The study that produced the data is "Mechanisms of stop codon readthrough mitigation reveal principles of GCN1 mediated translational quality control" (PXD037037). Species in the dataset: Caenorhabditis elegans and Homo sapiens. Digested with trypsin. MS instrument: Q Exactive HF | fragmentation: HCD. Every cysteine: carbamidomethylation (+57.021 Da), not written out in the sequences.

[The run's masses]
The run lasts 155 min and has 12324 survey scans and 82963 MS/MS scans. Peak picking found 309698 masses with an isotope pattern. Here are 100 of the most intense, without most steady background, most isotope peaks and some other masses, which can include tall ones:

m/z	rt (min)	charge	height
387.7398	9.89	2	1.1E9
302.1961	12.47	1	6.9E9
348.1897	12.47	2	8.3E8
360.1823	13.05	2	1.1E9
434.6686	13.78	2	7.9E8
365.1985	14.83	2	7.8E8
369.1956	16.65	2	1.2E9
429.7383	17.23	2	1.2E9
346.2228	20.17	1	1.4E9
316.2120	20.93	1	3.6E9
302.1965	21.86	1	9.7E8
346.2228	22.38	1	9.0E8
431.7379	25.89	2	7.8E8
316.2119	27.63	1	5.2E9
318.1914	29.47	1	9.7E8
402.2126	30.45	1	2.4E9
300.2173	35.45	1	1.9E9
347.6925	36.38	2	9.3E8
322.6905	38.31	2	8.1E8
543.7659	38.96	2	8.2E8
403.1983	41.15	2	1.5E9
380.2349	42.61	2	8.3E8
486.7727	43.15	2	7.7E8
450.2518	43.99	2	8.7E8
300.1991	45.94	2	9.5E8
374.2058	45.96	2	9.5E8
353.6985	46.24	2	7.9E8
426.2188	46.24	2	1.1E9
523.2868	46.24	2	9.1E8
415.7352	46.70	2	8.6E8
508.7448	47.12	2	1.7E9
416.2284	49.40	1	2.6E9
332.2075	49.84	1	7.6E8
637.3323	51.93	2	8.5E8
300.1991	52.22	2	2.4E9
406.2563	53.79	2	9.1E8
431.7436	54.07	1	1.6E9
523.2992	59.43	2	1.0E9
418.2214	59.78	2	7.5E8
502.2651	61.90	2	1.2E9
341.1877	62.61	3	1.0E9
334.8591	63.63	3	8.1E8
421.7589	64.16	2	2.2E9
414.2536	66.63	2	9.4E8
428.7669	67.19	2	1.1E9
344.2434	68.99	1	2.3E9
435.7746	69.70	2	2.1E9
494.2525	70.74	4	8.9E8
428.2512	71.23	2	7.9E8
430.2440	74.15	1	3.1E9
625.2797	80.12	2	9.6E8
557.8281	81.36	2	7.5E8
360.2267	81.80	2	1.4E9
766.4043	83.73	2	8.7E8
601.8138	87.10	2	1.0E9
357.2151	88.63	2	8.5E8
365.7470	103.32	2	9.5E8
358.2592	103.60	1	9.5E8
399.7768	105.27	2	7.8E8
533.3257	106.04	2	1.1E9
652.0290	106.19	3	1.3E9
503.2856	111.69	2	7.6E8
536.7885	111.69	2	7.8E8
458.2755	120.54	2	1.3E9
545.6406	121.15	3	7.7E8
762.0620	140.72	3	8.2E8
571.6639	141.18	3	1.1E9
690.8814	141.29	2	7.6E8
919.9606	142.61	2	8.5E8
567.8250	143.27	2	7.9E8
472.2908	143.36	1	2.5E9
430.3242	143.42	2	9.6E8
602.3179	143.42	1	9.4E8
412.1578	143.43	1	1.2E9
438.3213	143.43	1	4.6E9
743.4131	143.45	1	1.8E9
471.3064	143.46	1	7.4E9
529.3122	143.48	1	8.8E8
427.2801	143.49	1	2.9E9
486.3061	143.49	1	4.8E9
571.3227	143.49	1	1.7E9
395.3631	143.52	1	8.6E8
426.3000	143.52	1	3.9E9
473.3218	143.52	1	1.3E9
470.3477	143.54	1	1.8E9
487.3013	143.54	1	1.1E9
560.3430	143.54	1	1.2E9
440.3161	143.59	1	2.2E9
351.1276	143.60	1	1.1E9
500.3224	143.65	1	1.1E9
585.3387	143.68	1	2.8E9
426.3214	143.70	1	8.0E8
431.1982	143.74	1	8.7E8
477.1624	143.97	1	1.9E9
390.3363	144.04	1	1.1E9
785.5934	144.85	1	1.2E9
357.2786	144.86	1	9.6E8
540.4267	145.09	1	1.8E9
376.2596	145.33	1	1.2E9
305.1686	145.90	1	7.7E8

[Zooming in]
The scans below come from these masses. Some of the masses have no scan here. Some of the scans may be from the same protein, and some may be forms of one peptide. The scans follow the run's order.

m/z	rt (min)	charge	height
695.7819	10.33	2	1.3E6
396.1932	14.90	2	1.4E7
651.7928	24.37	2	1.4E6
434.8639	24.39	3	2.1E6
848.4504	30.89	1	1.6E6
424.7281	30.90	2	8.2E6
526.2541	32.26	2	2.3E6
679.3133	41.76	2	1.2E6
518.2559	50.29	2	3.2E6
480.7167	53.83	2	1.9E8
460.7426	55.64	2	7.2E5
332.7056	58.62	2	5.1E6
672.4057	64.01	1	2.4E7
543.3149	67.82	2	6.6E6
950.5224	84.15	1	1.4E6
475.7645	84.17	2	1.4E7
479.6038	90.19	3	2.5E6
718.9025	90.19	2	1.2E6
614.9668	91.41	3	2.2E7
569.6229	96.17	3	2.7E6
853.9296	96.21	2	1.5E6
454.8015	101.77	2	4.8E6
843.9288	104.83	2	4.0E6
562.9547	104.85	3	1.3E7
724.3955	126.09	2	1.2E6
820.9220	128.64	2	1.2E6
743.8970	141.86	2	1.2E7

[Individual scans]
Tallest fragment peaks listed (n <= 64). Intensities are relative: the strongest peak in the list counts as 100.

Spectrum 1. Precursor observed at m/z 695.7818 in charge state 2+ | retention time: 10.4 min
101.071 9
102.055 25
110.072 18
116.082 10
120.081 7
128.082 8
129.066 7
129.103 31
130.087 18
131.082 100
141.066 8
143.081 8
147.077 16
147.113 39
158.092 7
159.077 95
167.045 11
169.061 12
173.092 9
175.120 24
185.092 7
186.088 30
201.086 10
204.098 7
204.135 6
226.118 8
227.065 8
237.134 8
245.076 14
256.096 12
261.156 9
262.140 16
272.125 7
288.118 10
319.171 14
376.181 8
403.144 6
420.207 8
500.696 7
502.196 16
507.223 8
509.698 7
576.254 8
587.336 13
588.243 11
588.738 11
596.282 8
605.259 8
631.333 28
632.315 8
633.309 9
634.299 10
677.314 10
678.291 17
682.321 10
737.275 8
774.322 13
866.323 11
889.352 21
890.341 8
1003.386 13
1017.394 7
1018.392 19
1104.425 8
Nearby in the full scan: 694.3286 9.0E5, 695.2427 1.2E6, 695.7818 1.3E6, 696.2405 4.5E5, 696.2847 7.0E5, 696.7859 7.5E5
Explained peaks:
147.113 y_1
262.140 y_2
376.181 y_3
507.223 y_4
737.275 y_6
866.323 y_7
1003.386 y_8
502.196 y_8(2+)
1104.425 y_9
186.088 b_2
129.103 y_1-18
130.087 y_1-17
169.061 b_2-17
158.092 a_2
101.071 Q immonium
102.055 E immonium
110.072 H immonium
Interpretation: GQTTHEDDMNDK
Conf.: very high, 99%
Source protein: Tubulin gamma chain (tbg-1, P34475)

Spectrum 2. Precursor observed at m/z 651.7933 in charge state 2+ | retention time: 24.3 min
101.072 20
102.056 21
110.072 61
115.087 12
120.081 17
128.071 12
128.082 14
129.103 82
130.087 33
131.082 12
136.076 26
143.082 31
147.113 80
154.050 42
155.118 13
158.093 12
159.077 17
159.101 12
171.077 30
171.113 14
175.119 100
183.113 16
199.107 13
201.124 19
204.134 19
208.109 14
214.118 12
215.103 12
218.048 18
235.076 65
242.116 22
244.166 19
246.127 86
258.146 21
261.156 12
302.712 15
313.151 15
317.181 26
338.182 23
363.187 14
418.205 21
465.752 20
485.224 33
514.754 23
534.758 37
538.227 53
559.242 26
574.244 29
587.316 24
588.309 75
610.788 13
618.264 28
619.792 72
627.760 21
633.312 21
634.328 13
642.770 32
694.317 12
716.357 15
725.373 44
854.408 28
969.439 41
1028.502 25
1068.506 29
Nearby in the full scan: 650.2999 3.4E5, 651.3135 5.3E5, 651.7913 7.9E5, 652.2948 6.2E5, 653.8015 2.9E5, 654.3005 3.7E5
Explained peaks:
175.119 y_1
418.205 y_3
588.309 y_5
725.373 y_6
363.187 y_6(2+)
854.408 y_7
969.439 y_8
485.224 y_8(2+)
1068.506 y_9
534.758 y_9(2+)
235.076 b_2
158.093 y_1-17
171.077 b_2-64
619.792 precursor-64(2+)
102.056 E immonium
110.072 H immonium
Interpretation: SM[Oxidation]VDEHGINER
Conf.: very high, 99%
Source protein: Tubulin gamma chain (tbg-1, P34475)

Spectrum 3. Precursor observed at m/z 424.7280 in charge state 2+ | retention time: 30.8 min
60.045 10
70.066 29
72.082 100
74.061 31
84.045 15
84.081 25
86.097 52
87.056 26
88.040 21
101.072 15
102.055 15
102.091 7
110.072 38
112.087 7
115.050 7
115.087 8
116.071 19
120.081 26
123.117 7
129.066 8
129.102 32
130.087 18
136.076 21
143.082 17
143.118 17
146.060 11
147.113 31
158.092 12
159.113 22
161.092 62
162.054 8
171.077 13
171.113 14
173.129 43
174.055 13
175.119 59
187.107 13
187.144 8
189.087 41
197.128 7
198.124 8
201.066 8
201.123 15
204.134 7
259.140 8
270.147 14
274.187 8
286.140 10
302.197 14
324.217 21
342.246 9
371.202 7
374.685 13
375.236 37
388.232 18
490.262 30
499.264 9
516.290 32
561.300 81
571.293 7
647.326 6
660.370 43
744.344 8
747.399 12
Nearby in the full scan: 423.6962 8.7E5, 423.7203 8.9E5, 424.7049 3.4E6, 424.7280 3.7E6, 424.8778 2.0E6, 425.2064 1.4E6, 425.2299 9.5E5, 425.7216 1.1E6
Explained peaks:
175.119 y_1
375.236 y_3
490.262 y_4
561.300 y_5
660.370 y_6
747.399 y_7
189.087 b_2
158.092 y_1-17
259.140 y_2-17
171.077 b_2-18
270.147 b_3-18
74.061 a_1
161.092 a_2
143.118 int. VA-28
159.113 int. SV-28
171.113 int. VA
173.129 int. VT-28
187.107 int. SV
201.123 int. VT
286.140 int. VAD
60.045 S immonium
72.082 V immonium
88.040 D immonium
112.087 R-17 immonium
Interpretation: TSVADVTR
Conf.: very high, 99%
Source protein: Tubulin gamma chain (tbg-1, P34475)

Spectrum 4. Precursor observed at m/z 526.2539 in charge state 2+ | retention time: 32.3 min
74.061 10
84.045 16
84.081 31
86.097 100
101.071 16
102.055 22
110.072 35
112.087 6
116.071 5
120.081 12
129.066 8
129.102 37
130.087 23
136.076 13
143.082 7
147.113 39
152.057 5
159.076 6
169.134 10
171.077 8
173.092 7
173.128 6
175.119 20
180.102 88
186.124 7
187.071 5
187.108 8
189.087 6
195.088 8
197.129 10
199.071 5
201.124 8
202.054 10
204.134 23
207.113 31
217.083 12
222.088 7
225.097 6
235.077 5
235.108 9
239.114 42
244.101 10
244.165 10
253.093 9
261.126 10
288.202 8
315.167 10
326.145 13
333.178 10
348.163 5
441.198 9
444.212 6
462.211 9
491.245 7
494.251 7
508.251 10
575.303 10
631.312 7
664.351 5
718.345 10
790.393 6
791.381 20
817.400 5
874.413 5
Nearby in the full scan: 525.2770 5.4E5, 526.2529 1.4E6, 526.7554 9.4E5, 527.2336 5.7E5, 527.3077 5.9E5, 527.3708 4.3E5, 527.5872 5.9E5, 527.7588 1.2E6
Explained peaks:
147.113 y_1
204.134 y_2
333.178 y_3
575.303 y_5
791.381 y_7
261.126 b_2
348.163 b_3
129.102 y_1-18
130.087 y_1-17
186.124 y_2-18
187.108 y_2-17
315.167 y_3-18
444.212 y_4-18
874.413 y_8-64
197.129 b_2-64
494.251 precursor-64(2+)
84.045 E-18 immonium
84.081 K-17 immonium
86.097 L/I immonium
102.055 E immonium
Interpretation: LM[Oxidation]SEIEEGK
Conf.: very high, 99%
Source protein: ABC transporter domain-containing protein (abcf-1, Q19554)

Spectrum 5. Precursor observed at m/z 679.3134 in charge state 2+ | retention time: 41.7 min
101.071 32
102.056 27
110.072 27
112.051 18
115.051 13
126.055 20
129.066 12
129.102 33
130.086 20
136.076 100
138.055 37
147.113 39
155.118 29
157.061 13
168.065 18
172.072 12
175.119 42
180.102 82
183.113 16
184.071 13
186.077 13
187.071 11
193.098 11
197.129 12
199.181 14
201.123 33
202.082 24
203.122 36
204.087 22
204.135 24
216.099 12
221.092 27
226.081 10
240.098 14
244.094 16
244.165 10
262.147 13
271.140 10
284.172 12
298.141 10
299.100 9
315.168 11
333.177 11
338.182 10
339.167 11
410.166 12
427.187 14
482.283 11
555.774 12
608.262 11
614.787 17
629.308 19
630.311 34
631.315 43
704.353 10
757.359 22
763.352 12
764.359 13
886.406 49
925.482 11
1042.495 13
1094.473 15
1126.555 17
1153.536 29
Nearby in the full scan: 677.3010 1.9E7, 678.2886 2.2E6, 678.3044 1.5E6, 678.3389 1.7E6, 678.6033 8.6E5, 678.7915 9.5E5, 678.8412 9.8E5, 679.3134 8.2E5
Explained peaks:
175.119 y_1
338.182 y_2
629.308 y_4
757.359 y_5
886.406 y_6
1042.495 y_8
202.082 b_2
184.071 b_2-18
299.100 b_3-17
271.140 int. NGV
101.071 Q immonium
102.056 E immonium
136.076 Y immonium
Interpretation: SNNGVEQYQYR
Conf.: very high, 99%
Source protein: Nuclear migration and anchoring protein unc-84 (unc-84, Q20745)

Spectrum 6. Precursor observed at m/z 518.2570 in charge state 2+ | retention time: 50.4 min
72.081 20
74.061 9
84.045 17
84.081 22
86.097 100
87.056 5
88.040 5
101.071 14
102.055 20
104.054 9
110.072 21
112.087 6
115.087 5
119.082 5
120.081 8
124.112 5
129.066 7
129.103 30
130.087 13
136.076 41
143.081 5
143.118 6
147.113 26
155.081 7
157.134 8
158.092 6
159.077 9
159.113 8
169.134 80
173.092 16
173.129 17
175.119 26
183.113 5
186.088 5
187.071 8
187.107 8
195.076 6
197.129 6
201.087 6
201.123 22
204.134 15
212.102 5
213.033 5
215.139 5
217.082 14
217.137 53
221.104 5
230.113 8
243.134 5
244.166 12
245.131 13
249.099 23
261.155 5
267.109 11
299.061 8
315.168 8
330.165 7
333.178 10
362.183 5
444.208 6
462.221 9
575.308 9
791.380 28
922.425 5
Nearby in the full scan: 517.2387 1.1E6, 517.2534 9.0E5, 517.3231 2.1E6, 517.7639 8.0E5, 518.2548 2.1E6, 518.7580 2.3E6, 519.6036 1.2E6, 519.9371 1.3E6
Compared with scan 4, this peptide measures about 15.99 Da lighter. The peaks in common include that scan's y_1, y_2, y_3, y_5 and y_7. Moved by the same mass: scan 4's b_2 to 245.131.
Explained peaks:
147.113 y_1
204.134 y_2
333.178 y_3
462.221 y_4
575.308 y_5
791.380 y_7
922.425 y_8
245.131 b_2
129.103 y_1-18
130.087 y_1-17
187.107 y_2-17
315.168 y_3-18
444.208 y_4-18
217.137 a_2
330.165 int. SEI
84.045 E-18 immonium
84.081 K-17 immonium
86.097 L/I immonium
102.055 E immonium
104.054 M immonium
Interpretation: LMSEIEEGK
Conf.: very high, 99%
Source protein: ABC transporter domain-containing protein (abcf-1, Q19554)

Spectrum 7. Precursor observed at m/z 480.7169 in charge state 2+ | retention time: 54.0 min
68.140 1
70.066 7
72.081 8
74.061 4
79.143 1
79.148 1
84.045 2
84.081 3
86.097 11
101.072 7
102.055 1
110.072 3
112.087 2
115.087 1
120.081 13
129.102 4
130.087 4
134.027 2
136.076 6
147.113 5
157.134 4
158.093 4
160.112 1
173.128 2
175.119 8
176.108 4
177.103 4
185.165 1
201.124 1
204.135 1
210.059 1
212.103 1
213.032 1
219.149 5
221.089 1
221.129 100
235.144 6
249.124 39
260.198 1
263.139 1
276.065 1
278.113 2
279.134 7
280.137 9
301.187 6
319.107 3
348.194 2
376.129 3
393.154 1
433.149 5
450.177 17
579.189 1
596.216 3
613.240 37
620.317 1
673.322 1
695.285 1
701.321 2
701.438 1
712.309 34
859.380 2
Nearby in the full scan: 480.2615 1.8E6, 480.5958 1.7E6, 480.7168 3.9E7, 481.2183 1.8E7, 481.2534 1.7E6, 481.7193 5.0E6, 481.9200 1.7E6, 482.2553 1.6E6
Explained peaks: nothing assigned
Interpretation: none found

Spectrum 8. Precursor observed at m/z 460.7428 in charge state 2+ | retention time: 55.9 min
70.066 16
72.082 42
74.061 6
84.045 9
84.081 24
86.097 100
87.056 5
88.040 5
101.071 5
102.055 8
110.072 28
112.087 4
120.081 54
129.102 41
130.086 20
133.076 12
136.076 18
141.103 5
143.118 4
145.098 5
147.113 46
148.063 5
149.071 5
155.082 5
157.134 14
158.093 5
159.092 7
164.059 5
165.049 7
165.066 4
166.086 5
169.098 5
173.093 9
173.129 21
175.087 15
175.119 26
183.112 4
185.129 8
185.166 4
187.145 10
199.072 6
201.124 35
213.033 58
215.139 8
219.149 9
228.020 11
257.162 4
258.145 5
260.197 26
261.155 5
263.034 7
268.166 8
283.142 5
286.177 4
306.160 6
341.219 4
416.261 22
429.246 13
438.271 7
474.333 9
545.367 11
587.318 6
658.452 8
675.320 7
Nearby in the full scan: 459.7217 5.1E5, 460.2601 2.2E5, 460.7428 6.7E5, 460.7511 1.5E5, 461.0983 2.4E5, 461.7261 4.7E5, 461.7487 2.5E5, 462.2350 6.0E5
Explained peaks: nothing assigned
Interpretation: no reliable match

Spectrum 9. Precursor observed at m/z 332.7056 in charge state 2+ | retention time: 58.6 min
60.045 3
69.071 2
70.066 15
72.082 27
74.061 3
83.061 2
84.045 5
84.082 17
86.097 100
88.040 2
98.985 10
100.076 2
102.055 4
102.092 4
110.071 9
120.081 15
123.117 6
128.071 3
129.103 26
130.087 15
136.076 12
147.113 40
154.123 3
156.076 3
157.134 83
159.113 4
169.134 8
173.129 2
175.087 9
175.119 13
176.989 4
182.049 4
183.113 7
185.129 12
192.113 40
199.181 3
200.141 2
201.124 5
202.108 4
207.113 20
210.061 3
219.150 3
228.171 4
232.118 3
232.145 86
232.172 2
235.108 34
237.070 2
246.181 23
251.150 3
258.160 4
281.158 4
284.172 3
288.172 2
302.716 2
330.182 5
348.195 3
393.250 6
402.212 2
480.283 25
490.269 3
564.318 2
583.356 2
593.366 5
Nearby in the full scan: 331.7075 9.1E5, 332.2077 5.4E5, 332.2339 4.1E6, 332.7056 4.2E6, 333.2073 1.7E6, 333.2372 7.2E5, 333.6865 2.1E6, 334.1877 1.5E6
Explained peaks: nothing assigned
Interpretation: unknown

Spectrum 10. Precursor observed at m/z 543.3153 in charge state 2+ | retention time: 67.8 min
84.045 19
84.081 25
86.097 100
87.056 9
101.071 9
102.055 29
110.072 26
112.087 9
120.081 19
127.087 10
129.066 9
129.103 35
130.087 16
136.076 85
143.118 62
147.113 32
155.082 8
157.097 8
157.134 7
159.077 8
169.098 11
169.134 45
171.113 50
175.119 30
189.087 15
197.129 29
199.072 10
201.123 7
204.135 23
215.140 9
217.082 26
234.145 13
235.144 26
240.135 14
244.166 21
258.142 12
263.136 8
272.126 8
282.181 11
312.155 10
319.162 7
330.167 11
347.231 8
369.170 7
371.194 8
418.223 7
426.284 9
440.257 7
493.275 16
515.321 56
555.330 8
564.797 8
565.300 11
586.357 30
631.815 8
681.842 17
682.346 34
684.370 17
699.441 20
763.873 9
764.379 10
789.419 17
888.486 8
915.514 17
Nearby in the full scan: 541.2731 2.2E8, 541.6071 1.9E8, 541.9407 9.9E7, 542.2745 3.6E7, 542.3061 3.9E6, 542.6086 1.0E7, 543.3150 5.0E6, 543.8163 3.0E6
Explained peaks:
147.113 y_1
234.145 y_2
347.231 y_3
515.321 y_5
586.357 y_6
699.441 y_7
915.514 y_9
171.113 b_2
258.142 b_3
129.103 y_1-18
130.087 y_1-17
240.135 b_3-18
143.118 a_2
282.181 int. IAP
312.155 int. SEI-18
330.167 int. SEI
84.045 E-18 immonium
84.081 K-17 immonium
86.097 L/I immonium
102.055 E immonium
Interpretation: VASEIAPALSK
Conf.: very high, 99%
Source protein: Pyrroline-5-carboxylate reductase (pycr-1, Q21544)

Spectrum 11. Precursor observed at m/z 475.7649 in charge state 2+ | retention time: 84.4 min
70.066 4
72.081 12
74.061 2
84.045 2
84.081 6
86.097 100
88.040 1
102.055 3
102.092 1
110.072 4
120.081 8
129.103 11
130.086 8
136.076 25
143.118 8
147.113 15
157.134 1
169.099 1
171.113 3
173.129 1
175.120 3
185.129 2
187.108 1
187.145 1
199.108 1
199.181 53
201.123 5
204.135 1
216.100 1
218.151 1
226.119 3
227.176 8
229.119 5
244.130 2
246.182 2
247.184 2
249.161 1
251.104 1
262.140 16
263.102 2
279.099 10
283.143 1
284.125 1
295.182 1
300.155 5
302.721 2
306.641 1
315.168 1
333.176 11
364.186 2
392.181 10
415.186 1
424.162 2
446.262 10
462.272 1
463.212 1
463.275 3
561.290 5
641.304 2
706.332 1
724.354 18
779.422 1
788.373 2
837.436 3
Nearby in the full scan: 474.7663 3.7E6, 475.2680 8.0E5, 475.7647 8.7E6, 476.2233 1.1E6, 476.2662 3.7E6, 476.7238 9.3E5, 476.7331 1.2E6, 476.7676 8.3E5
Explained peaks:
147.113 y_1
262.140 y_2
333.176 y_3
446.262 y_4
561.290 y_5
724.354 y_6
837.436 y_7
227.176 b_2
129.103 y_1-18
130.086 y_1-17
244.130 y_2-18
315.168 y_3-18
199.181 a_2
157.134 int. LA-28
185.129 int. LA
201.123 int. DL-28
229.119 int. DL
251.104 int. YD-28
279.099 int. YD
300.155 int. DLA
392.181 int. IYD
415.186 int. DLAD
84.081 K-17 immonium
86.097 L/I immonium
88.040 D immonium
136.076 Y immonium
Interpretation: LIYDLADK
Conf.: very high, 99%
Source protein: Probable electron transfer flavoprotein subunit alpha, mitochondrial (F27D4.1, Q93615)

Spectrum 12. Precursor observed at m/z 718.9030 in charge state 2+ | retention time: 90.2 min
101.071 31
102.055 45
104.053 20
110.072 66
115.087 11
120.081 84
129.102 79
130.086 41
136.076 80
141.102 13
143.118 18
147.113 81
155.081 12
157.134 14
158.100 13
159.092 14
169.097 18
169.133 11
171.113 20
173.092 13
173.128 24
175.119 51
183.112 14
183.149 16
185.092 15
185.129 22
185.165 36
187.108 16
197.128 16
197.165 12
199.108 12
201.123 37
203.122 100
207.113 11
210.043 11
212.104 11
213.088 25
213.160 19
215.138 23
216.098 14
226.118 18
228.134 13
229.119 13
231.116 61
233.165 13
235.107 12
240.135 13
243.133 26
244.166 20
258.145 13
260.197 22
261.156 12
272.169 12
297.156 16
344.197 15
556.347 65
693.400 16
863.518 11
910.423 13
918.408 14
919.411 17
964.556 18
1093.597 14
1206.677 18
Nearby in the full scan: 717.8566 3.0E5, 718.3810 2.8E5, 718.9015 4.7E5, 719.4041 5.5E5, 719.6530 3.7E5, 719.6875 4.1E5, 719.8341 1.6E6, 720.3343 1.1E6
Explained peaks:
147.113 y_1
260.197 y_2
556.347 y_5
693.400 y_6
863.518 y_8
964.556 y_9
1093.597 y_10
1206.677 y_11
231.116 b_2
344.197 b_3
129.102 y_1-18
130.086 y_1-17
203.122 a_2
297.156 int. PAQ
101.071 Q immonium
102.055 E immonium
104.053 M immonium
110.072 H immonium
Interpretation: MVLETGIHPAQLK
Conf.: very high, 99%
Source protein: Pyrroline-5-carboxylate reductase (pycr-1, Q21544)

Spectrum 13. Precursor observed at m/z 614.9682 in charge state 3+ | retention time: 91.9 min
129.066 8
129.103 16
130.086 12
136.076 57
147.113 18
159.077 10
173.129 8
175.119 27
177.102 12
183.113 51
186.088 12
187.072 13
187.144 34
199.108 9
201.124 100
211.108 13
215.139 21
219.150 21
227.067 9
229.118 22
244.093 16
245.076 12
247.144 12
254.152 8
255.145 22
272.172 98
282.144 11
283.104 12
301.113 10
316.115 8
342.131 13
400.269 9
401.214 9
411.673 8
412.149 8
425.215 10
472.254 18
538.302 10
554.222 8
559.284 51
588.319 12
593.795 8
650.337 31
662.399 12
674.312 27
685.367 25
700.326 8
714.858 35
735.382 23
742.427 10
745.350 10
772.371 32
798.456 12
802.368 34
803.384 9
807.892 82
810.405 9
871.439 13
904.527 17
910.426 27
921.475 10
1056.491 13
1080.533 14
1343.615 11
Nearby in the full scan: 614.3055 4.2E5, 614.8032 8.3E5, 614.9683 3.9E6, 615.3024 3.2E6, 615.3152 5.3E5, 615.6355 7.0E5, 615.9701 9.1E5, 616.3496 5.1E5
Explained peaks:
175.119 y_1
272.172 y_2
401.214 y_3
472.254 y_4
559.284 y_5
674.312 y_6
745.350 y_7
802.368 y_8
593.795 y_11(2+)
650.337 y_12(2+)
714.858 y_13(2+)
772.371 y_14(2+)
807.892 y_15(2+)
229.118 b_2
255.145 y_2-17
211.108 b_2-18
282.144 b_3-18
910.426 b_8-18
1080.533 b_10-18
201.124 a_2
129.066 int. GA
159.077 int. SA
187.072 int. AD
227.067 int. DE-18
244.093 int. GAD
245.076 int. DE
316.115 int. ADE
Interpretation: EVADELRDIGADSAEPR
Conf.: very high, 99%
Source protein: ABC transporter domain-containing protein (abcf-1, Q19554)

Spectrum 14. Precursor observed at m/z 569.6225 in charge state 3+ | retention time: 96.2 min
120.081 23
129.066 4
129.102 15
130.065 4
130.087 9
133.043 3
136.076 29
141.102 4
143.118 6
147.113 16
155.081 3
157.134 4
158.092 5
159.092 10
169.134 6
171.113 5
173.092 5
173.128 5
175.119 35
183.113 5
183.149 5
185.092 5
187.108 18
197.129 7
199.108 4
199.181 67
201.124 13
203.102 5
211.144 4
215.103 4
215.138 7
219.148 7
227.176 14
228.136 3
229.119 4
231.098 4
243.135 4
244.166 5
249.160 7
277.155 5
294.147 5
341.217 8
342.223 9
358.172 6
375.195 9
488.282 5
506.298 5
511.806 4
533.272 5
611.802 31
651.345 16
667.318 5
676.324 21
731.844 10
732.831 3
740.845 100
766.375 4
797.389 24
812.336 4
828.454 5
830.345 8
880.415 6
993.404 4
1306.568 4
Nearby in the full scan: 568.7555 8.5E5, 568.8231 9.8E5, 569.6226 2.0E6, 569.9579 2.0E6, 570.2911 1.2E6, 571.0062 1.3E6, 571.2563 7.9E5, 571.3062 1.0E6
Explained peaks:
175.119 y_1
375.195 y_3
488.282 y_4
651.345 y_5
766.375 y_6
880.415 y_7
611.802 y_9(2+)
676.324 y_10(2+)
740.845 y_11(2+)
797.389 y_12(2+)
227.176 b_2
158.092 y_1-17
358.172 y_3-17
667.318 y_10-18(2+)
731.844 y_11-18(2+)
199.181 a_2
215.138 int. IE-28
243.135 int. IE
249.160 int. YI-28
277.155 int. YI
136.076 Y immonium
159.092 W immonium
Interpretation: LIEEWRNDYIAER
Conf.: very high, 99%
Source protein: 26S proteasome non-ATPase regulatory subunit 5 (CELE_F35G12.12, Q20058)

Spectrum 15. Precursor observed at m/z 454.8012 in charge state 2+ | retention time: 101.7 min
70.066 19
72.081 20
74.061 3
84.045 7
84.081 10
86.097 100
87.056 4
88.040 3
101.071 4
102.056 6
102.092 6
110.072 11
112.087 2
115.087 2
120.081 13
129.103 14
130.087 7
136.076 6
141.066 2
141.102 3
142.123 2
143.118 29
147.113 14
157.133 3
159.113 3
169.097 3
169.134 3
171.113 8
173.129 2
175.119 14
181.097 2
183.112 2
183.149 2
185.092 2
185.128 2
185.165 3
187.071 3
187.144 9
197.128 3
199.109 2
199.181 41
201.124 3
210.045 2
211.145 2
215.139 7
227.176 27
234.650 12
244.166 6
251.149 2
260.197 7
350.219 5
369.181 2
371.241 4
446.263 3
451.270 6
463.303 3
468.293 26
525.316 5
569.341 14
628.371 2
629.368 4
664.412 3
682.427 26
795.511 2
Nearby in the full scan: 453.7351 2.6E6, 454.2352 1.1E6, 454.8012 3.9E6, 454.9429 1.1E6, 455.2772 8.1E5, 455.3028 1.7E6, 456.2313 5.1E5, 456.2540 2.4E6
Explained peaks:
175.119 y_1
371.241 y_3
468.293 y_4
234.650 y_4(2+)
569.341 y_5
682.427 y_6
795.511 y_7
227.176 b_2
451.270 y_4-17
664.412 y_6-18
199.181 a_2
169.134 int. PV-28
171.113 int. TP-28
181.097 int. TP-18
187.144 int. LT-28
197.128 int. PV
199.109 int. TP
215.139 int. LT
70.066 P immonium
72.081 V immonium
74.061 T immonium
86.097 L/I immonium
112.087 R-17 immonium
Interpretation: LLLTPPVR
Conf.: very high, 98%
Source protein: Nuclear migration and anchoring protein unc-84 (unc-84, Q20745)

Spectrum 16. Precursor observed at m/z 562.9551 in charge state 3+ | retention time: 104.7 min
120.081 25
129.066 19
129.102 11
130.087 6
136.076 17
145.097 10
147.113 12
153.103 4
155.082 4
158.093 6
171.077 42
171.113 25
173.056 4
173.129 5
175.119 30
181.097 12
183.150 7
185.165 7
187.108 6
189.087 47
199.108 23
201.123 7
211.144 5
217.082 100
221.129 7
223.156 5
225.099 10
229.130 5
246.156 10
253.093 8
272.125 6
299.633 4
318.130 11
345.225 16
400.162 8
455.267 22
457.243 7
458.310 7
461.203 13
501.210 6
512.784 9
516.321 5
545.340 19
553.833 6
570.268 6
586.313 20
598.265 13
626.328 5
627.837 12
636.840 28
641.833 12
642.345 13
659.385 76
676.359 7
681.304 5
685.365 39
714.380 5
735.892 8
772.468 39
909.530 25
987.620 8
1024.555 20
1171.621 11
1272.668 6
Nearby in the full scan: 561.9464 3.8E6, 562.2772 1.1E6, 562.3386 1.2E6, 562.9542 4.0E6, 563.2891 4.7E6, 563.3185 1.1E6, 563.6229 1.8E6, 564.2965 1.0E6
Explained peaks:
175.119 y_1
246.156 y_2
345.225 y_3
458.310 y_4
545.340 y_5
659.385 y_6
772.468 y_7
909.530 y_8
455.267 y_8(2+)
1024.555 y_9
512.784 y_9(2+)
1171.621 y_10
586.313 y_10(2+)
1272.668 y_11
636.840 y_11(2+)
685.365 y_12(2+)
457.243 y_12(3+)
735.892 y_13(2+)
217.082 b_2
318.130 b_3
158.093 y_1-17
229.130 y_2-17
627.837 y_11-18(2+)
676.359 y_12-18(2+)
189.087 a_2
171.113 int. VA
173.129 int. SL-28
181.097 int. TP-18
199.108 int. TP
201.123 int. SL
225.099 int. DH-28
253.093 int. DH
400.162 int. FDH
461.203 int. PTFD
501.210 int. TFDH
598.265 int. PTFDH
120.081 F immonium
Interpretation: TDTPTFDHINSLVAR
Conf.: very high, 99%
Source protein: Tubulin gamma chain (tbg-1, P34475)

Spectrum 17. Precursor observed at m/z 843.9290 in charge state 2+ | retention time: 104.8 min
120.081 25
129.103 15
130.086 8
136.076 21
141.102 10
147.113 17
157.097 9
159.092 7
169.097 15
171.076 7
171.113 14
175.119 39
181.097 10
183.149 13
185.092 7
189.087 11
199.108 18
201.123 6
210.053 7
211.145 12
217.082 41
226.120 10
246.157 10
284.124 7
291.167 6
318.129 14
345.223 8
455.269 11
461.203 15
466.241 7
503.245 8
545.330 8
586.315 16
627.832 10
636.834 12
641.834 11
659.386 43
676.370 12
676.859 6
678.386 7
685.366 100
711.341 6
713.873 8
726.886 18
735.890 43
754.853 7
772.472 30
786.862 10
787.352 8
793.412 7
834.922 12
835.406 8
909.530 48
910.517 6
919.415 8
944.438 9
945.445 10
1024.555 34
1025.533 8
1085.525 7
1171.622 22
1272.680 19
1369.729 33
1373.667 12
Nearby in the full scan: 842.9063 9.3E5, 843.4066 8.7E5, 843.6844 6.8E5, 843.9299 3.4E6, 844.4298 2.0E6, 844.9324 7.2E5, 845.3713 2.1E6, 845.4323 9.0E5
Same neutral mass as scan 16, in a different charge state and at about the same time. Shared peaks include that scan's y_8(2+), y_9, y_10, y_10(2+), y_11, y_11(2+), y_12(2+) and y_13(2+).
Explained peaks:
175.119 y_1
246.157 y_2
345.223 y_3
659.386 y_6
772.472 y_7
909.530 y_8
455.269 y_8(2+)
1024.555 y_9
1171.622 y_10
586.315 y_10(2+)
1272.680 y_11
636.834 y_11(2+)
1369.729 y_12
685.366 y_12(2+)
735.890 y_13(2+)
793.412 y_14(2+)
217.082 b_2
318.129 b_3
627.832 y_11-18(2+)
676.370 y_12-18(2+)
676.859 y_12-17(2+)
726.886 y_13-18(2+)
189.087 a_2
834.922 precursor-18(2+)
835.406 precursor-17(2+)
171.113 int. VA
181.097 int. TP-18
199.108 int. TP
201.123 int. SL
461.203 int. PTFD
120.081 F immonium
Interpretation: TDTPTFDHINSLVAR
Conf.: very high, 99%
Source protein: Tubulin gamma chain (tbg-1, P34475)

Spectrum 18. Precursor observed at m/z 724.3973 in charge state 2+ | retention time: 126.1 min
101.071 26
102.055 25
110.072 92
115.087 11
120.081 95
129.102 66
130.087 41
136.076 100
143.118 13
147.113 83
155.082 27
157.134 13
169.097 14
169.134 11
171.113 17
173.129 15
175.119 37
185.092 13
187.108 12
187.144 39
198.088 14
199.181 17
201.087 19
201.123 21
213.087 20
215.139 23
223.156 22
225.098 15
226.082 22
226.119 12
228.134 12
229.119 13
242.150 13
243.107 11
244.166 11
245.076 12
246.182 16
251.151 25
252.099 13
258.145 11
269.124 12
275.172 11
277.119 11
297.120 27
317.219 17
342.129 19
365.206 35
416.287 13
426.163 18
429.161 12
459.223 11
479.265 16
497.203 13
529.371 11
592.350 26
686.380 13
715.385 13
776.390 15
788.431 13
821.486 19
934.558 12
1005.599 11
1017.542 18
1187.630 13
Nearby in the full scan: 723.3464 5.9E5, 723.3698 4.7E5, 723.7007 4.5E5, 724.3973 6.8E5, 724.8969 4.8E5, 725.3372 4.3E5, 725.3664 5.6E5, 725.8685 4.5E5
Explained peaks:
147.113 y_1
246.182 y_2
416.287 y_4
529.371 y_5
934.558 y_8
1005.599 y_9
243.107 b_2
129.102 y_1-18
130.087 y_1-17
225.098 b_2-18
226.082 b_2-17
297.120 b_3-17
426.163 b_4-17
497.203 b_5-17
101.071 a_1
715.385 precursor-18(2+)
102.055 E immonium
136.076 Y immonium
Interpretation: QNAEALYELGIVK
Conf.: very high, 99%
Source protein: 26S proteasome non-ATPase regulatory subunit 5 (CELE_F35G12.12, Q20058)

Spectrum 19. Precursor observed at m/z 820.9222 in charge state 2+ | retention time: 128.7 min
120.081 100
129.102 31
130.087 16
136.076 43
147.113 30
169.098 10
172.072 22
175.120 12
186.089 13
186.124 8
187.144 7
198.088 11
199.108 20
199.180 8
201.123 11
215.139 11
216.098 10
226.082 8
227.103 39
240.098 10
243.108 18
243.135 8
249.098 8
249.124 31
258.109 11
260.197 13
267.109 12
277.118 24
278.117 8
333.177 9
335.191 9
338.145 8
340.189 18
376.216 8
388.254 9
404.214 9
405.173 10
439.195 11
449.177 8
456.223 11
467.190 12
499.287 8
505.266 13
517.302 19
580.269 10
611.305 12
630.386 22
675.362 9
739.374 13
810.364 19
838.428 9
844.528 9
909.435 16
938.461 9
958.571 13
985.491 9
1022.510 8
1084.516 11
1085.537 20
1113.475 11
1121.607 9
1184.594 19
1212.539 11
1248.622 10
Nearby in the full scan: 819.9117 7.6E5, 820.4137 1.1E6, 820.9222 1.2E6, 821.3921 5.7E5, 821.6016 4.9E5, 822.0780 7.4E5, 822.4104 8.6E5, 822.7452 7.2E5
Explained peaks:
147.113 y_1
260.197 y_2
388.254 y_3
517.302 y_4
630.386 y_5
844.528 y_7
958.571 y_8
1121.607 y_9
277.118 b_2
405.173 b_3
129.102 y_1-18
130.087 y_1-17
499.287 y_4-18
249.124 a_2
120.081 F immonium
136.076 Y immonium
Interpretation: FEQNYNTIIEQLK with an M+1 precursor
Conf.: very high, 99%
Source protein: Nuclear migration and anchoring protein unc-84 (unc-84, Q20745)

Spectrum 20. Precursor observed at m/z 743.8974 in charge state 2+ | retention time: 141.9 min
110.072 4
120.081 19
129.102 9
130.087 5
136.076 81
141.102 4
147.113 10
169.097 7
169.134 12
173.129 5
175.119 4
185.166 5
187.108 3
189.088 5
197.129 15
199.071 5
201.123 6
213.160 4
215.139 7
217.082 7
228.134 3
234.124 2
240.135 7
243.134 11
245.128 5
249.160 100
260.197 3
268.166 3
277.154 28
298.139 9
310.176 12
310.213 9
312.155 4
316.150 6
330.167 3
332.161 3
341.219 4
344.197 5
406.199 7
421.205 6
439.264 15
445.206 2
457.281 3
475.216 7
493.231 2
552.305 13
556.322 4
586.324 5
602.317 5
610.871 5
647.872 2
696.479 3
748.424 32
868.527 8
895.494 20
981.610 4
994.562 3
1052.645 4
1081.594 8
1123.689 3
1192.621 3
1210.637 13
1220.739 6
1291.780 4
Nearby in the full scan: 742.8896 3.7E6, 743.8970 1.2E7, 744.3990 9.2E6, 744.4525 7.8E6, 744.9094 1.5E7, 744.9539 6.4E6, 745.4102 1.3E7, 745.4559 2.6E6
Explained peaks:
147.113 y_1
310.176 y_2
552.305 y_4
748.424 y_6
895.494 y_7
994.562 y_8
1081.594 y_9
1210.637 y_10
277.154 b_2
406.199 b_3
493.231 b_4
129.102 y_1-18
130.087 y_1-17
421.205 y_3-18
1192.621 y_10-18
475.216 b_4-18
249.160 a_2
169.097 int. SV-18
169.134 int. PV-28
185.166 int. VL-28
187.108 int. SV
189.088 int. ES-28
197.129 int. PV
199.071 int. ES-18
213.160 int. VL
215.139 int. IE-28
217.082 int. ES
243.134 int. IE
245.128 int. FP
298.139 int. ESV-18
310.213 int. PVL
312.155 int. IES-18
316.150 int. ESV
330.167 int. IES
344.197 int. VFP
457.281 int. FPVL
602.317 int. PVLEY
120.081 F immonium
136.076 Y immonium
Interpretation: YIESVFPVLEYK
Conf.: very high, 99%
Source protein: DUF19 domain-containing protein (CELE_F55B11.3, O17893)

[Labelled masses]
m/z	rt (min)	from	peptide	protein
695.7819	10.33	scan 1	GQTTHEDDMNDK	tbg-1
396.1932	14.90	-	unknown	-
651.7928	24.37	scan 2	SM[Oxidation]VDEHGINER	tbg-1
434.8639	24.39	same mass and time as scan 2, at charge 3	SM[Oxidation]VDEHGINER	tbg-1
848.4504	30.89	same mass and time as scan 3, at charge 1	TSVADVTR	tbg-1
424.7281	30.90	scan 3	TSVADVTR	tbg-1
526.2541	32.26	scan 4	LM[Oxidation]SEIEEGK	abcf-1
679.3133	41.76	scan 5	SNNGVEQYQYR	unc-84
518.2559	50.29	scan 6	LMSEIEEGK	abcf-1
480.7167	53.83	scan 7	unknown	-
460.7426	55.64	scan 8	unknown	-
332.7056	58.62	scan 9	unknown	-
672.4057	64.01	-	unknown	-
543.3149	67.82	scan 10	VASEIAPALSK	pycr-1
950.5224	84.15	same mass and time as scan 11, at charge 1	LIYDLADK	F27D4.1
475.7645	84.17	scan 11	LIYDLADK	F27D4.1
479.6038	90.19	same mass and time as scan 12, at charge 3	MVLETGIHPAQLK	pycr-1
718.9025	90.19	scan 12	MVLETGIHPAQLK	pycr-1
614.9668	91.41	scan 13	EVADELRDIGADSAEPR	abcf-1
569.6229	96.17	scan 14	LIEEWRNDYIAER	26S proteasome non-ATPase regulatory subunit 5 (Q20058)
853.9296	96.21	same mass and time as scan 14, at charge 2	LIEEWRNDYIAER	26S proteasome non-ATPase regulatory subunit 5 (Q20058)
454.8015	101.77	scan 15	LLLTPPVR	unc-84
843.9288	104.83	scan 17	TDTPTFDHINSLVAR	tbg-1
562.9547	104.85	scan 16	TDTPTFDHINSLVAR	tbg-1
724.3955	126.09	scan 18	QNAEALYELGIVK	26S proteasome non-ATPase regulatory subunit 5 (Q20058)
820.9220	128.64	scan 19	FEQNYNTIIEQLK with an M+1 precursor	unc-84
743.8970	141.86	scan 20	YIESVFPVLEYK	DUF19 domain-containing protein (O17893)

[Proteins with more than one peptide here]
- Scans 1, 2, 3, 16 and 17: 4 peptides of Tubulin gamma chain (tbg-1, P34475). These scans cover residues 26-48, 222-236 and 287-294 of its 444 residues.
- Scans 4, 6 and 13: 2 peptides of ABC transporter domain-containing protein (abcf-1, Q19554). These scans cover residues 173-181 and 190-206 of its 622 residues.
- Scans 5, 15 and 19: 3 peptides of Nuclear migration and anchoring protein unc-84 (unc-84, Q20745). These scans cover residues 40-47, 213-223 and 893-905 of its 1111 residues.
- Scans 10 and 12: 2 peptides of Pyrroline-5-carboxylate reductase (pycr-1, Q21544). These scans cover residues 78-88 and 213-225 of its 293 residues.
- Scans 14 and 18: 2 peptides of 26S proteasome non-ATPase regulatory subunit 5 (CELE_F35G12.12, Q20058). These scans cover residues 10-22 and 227-239 of its 491 residues.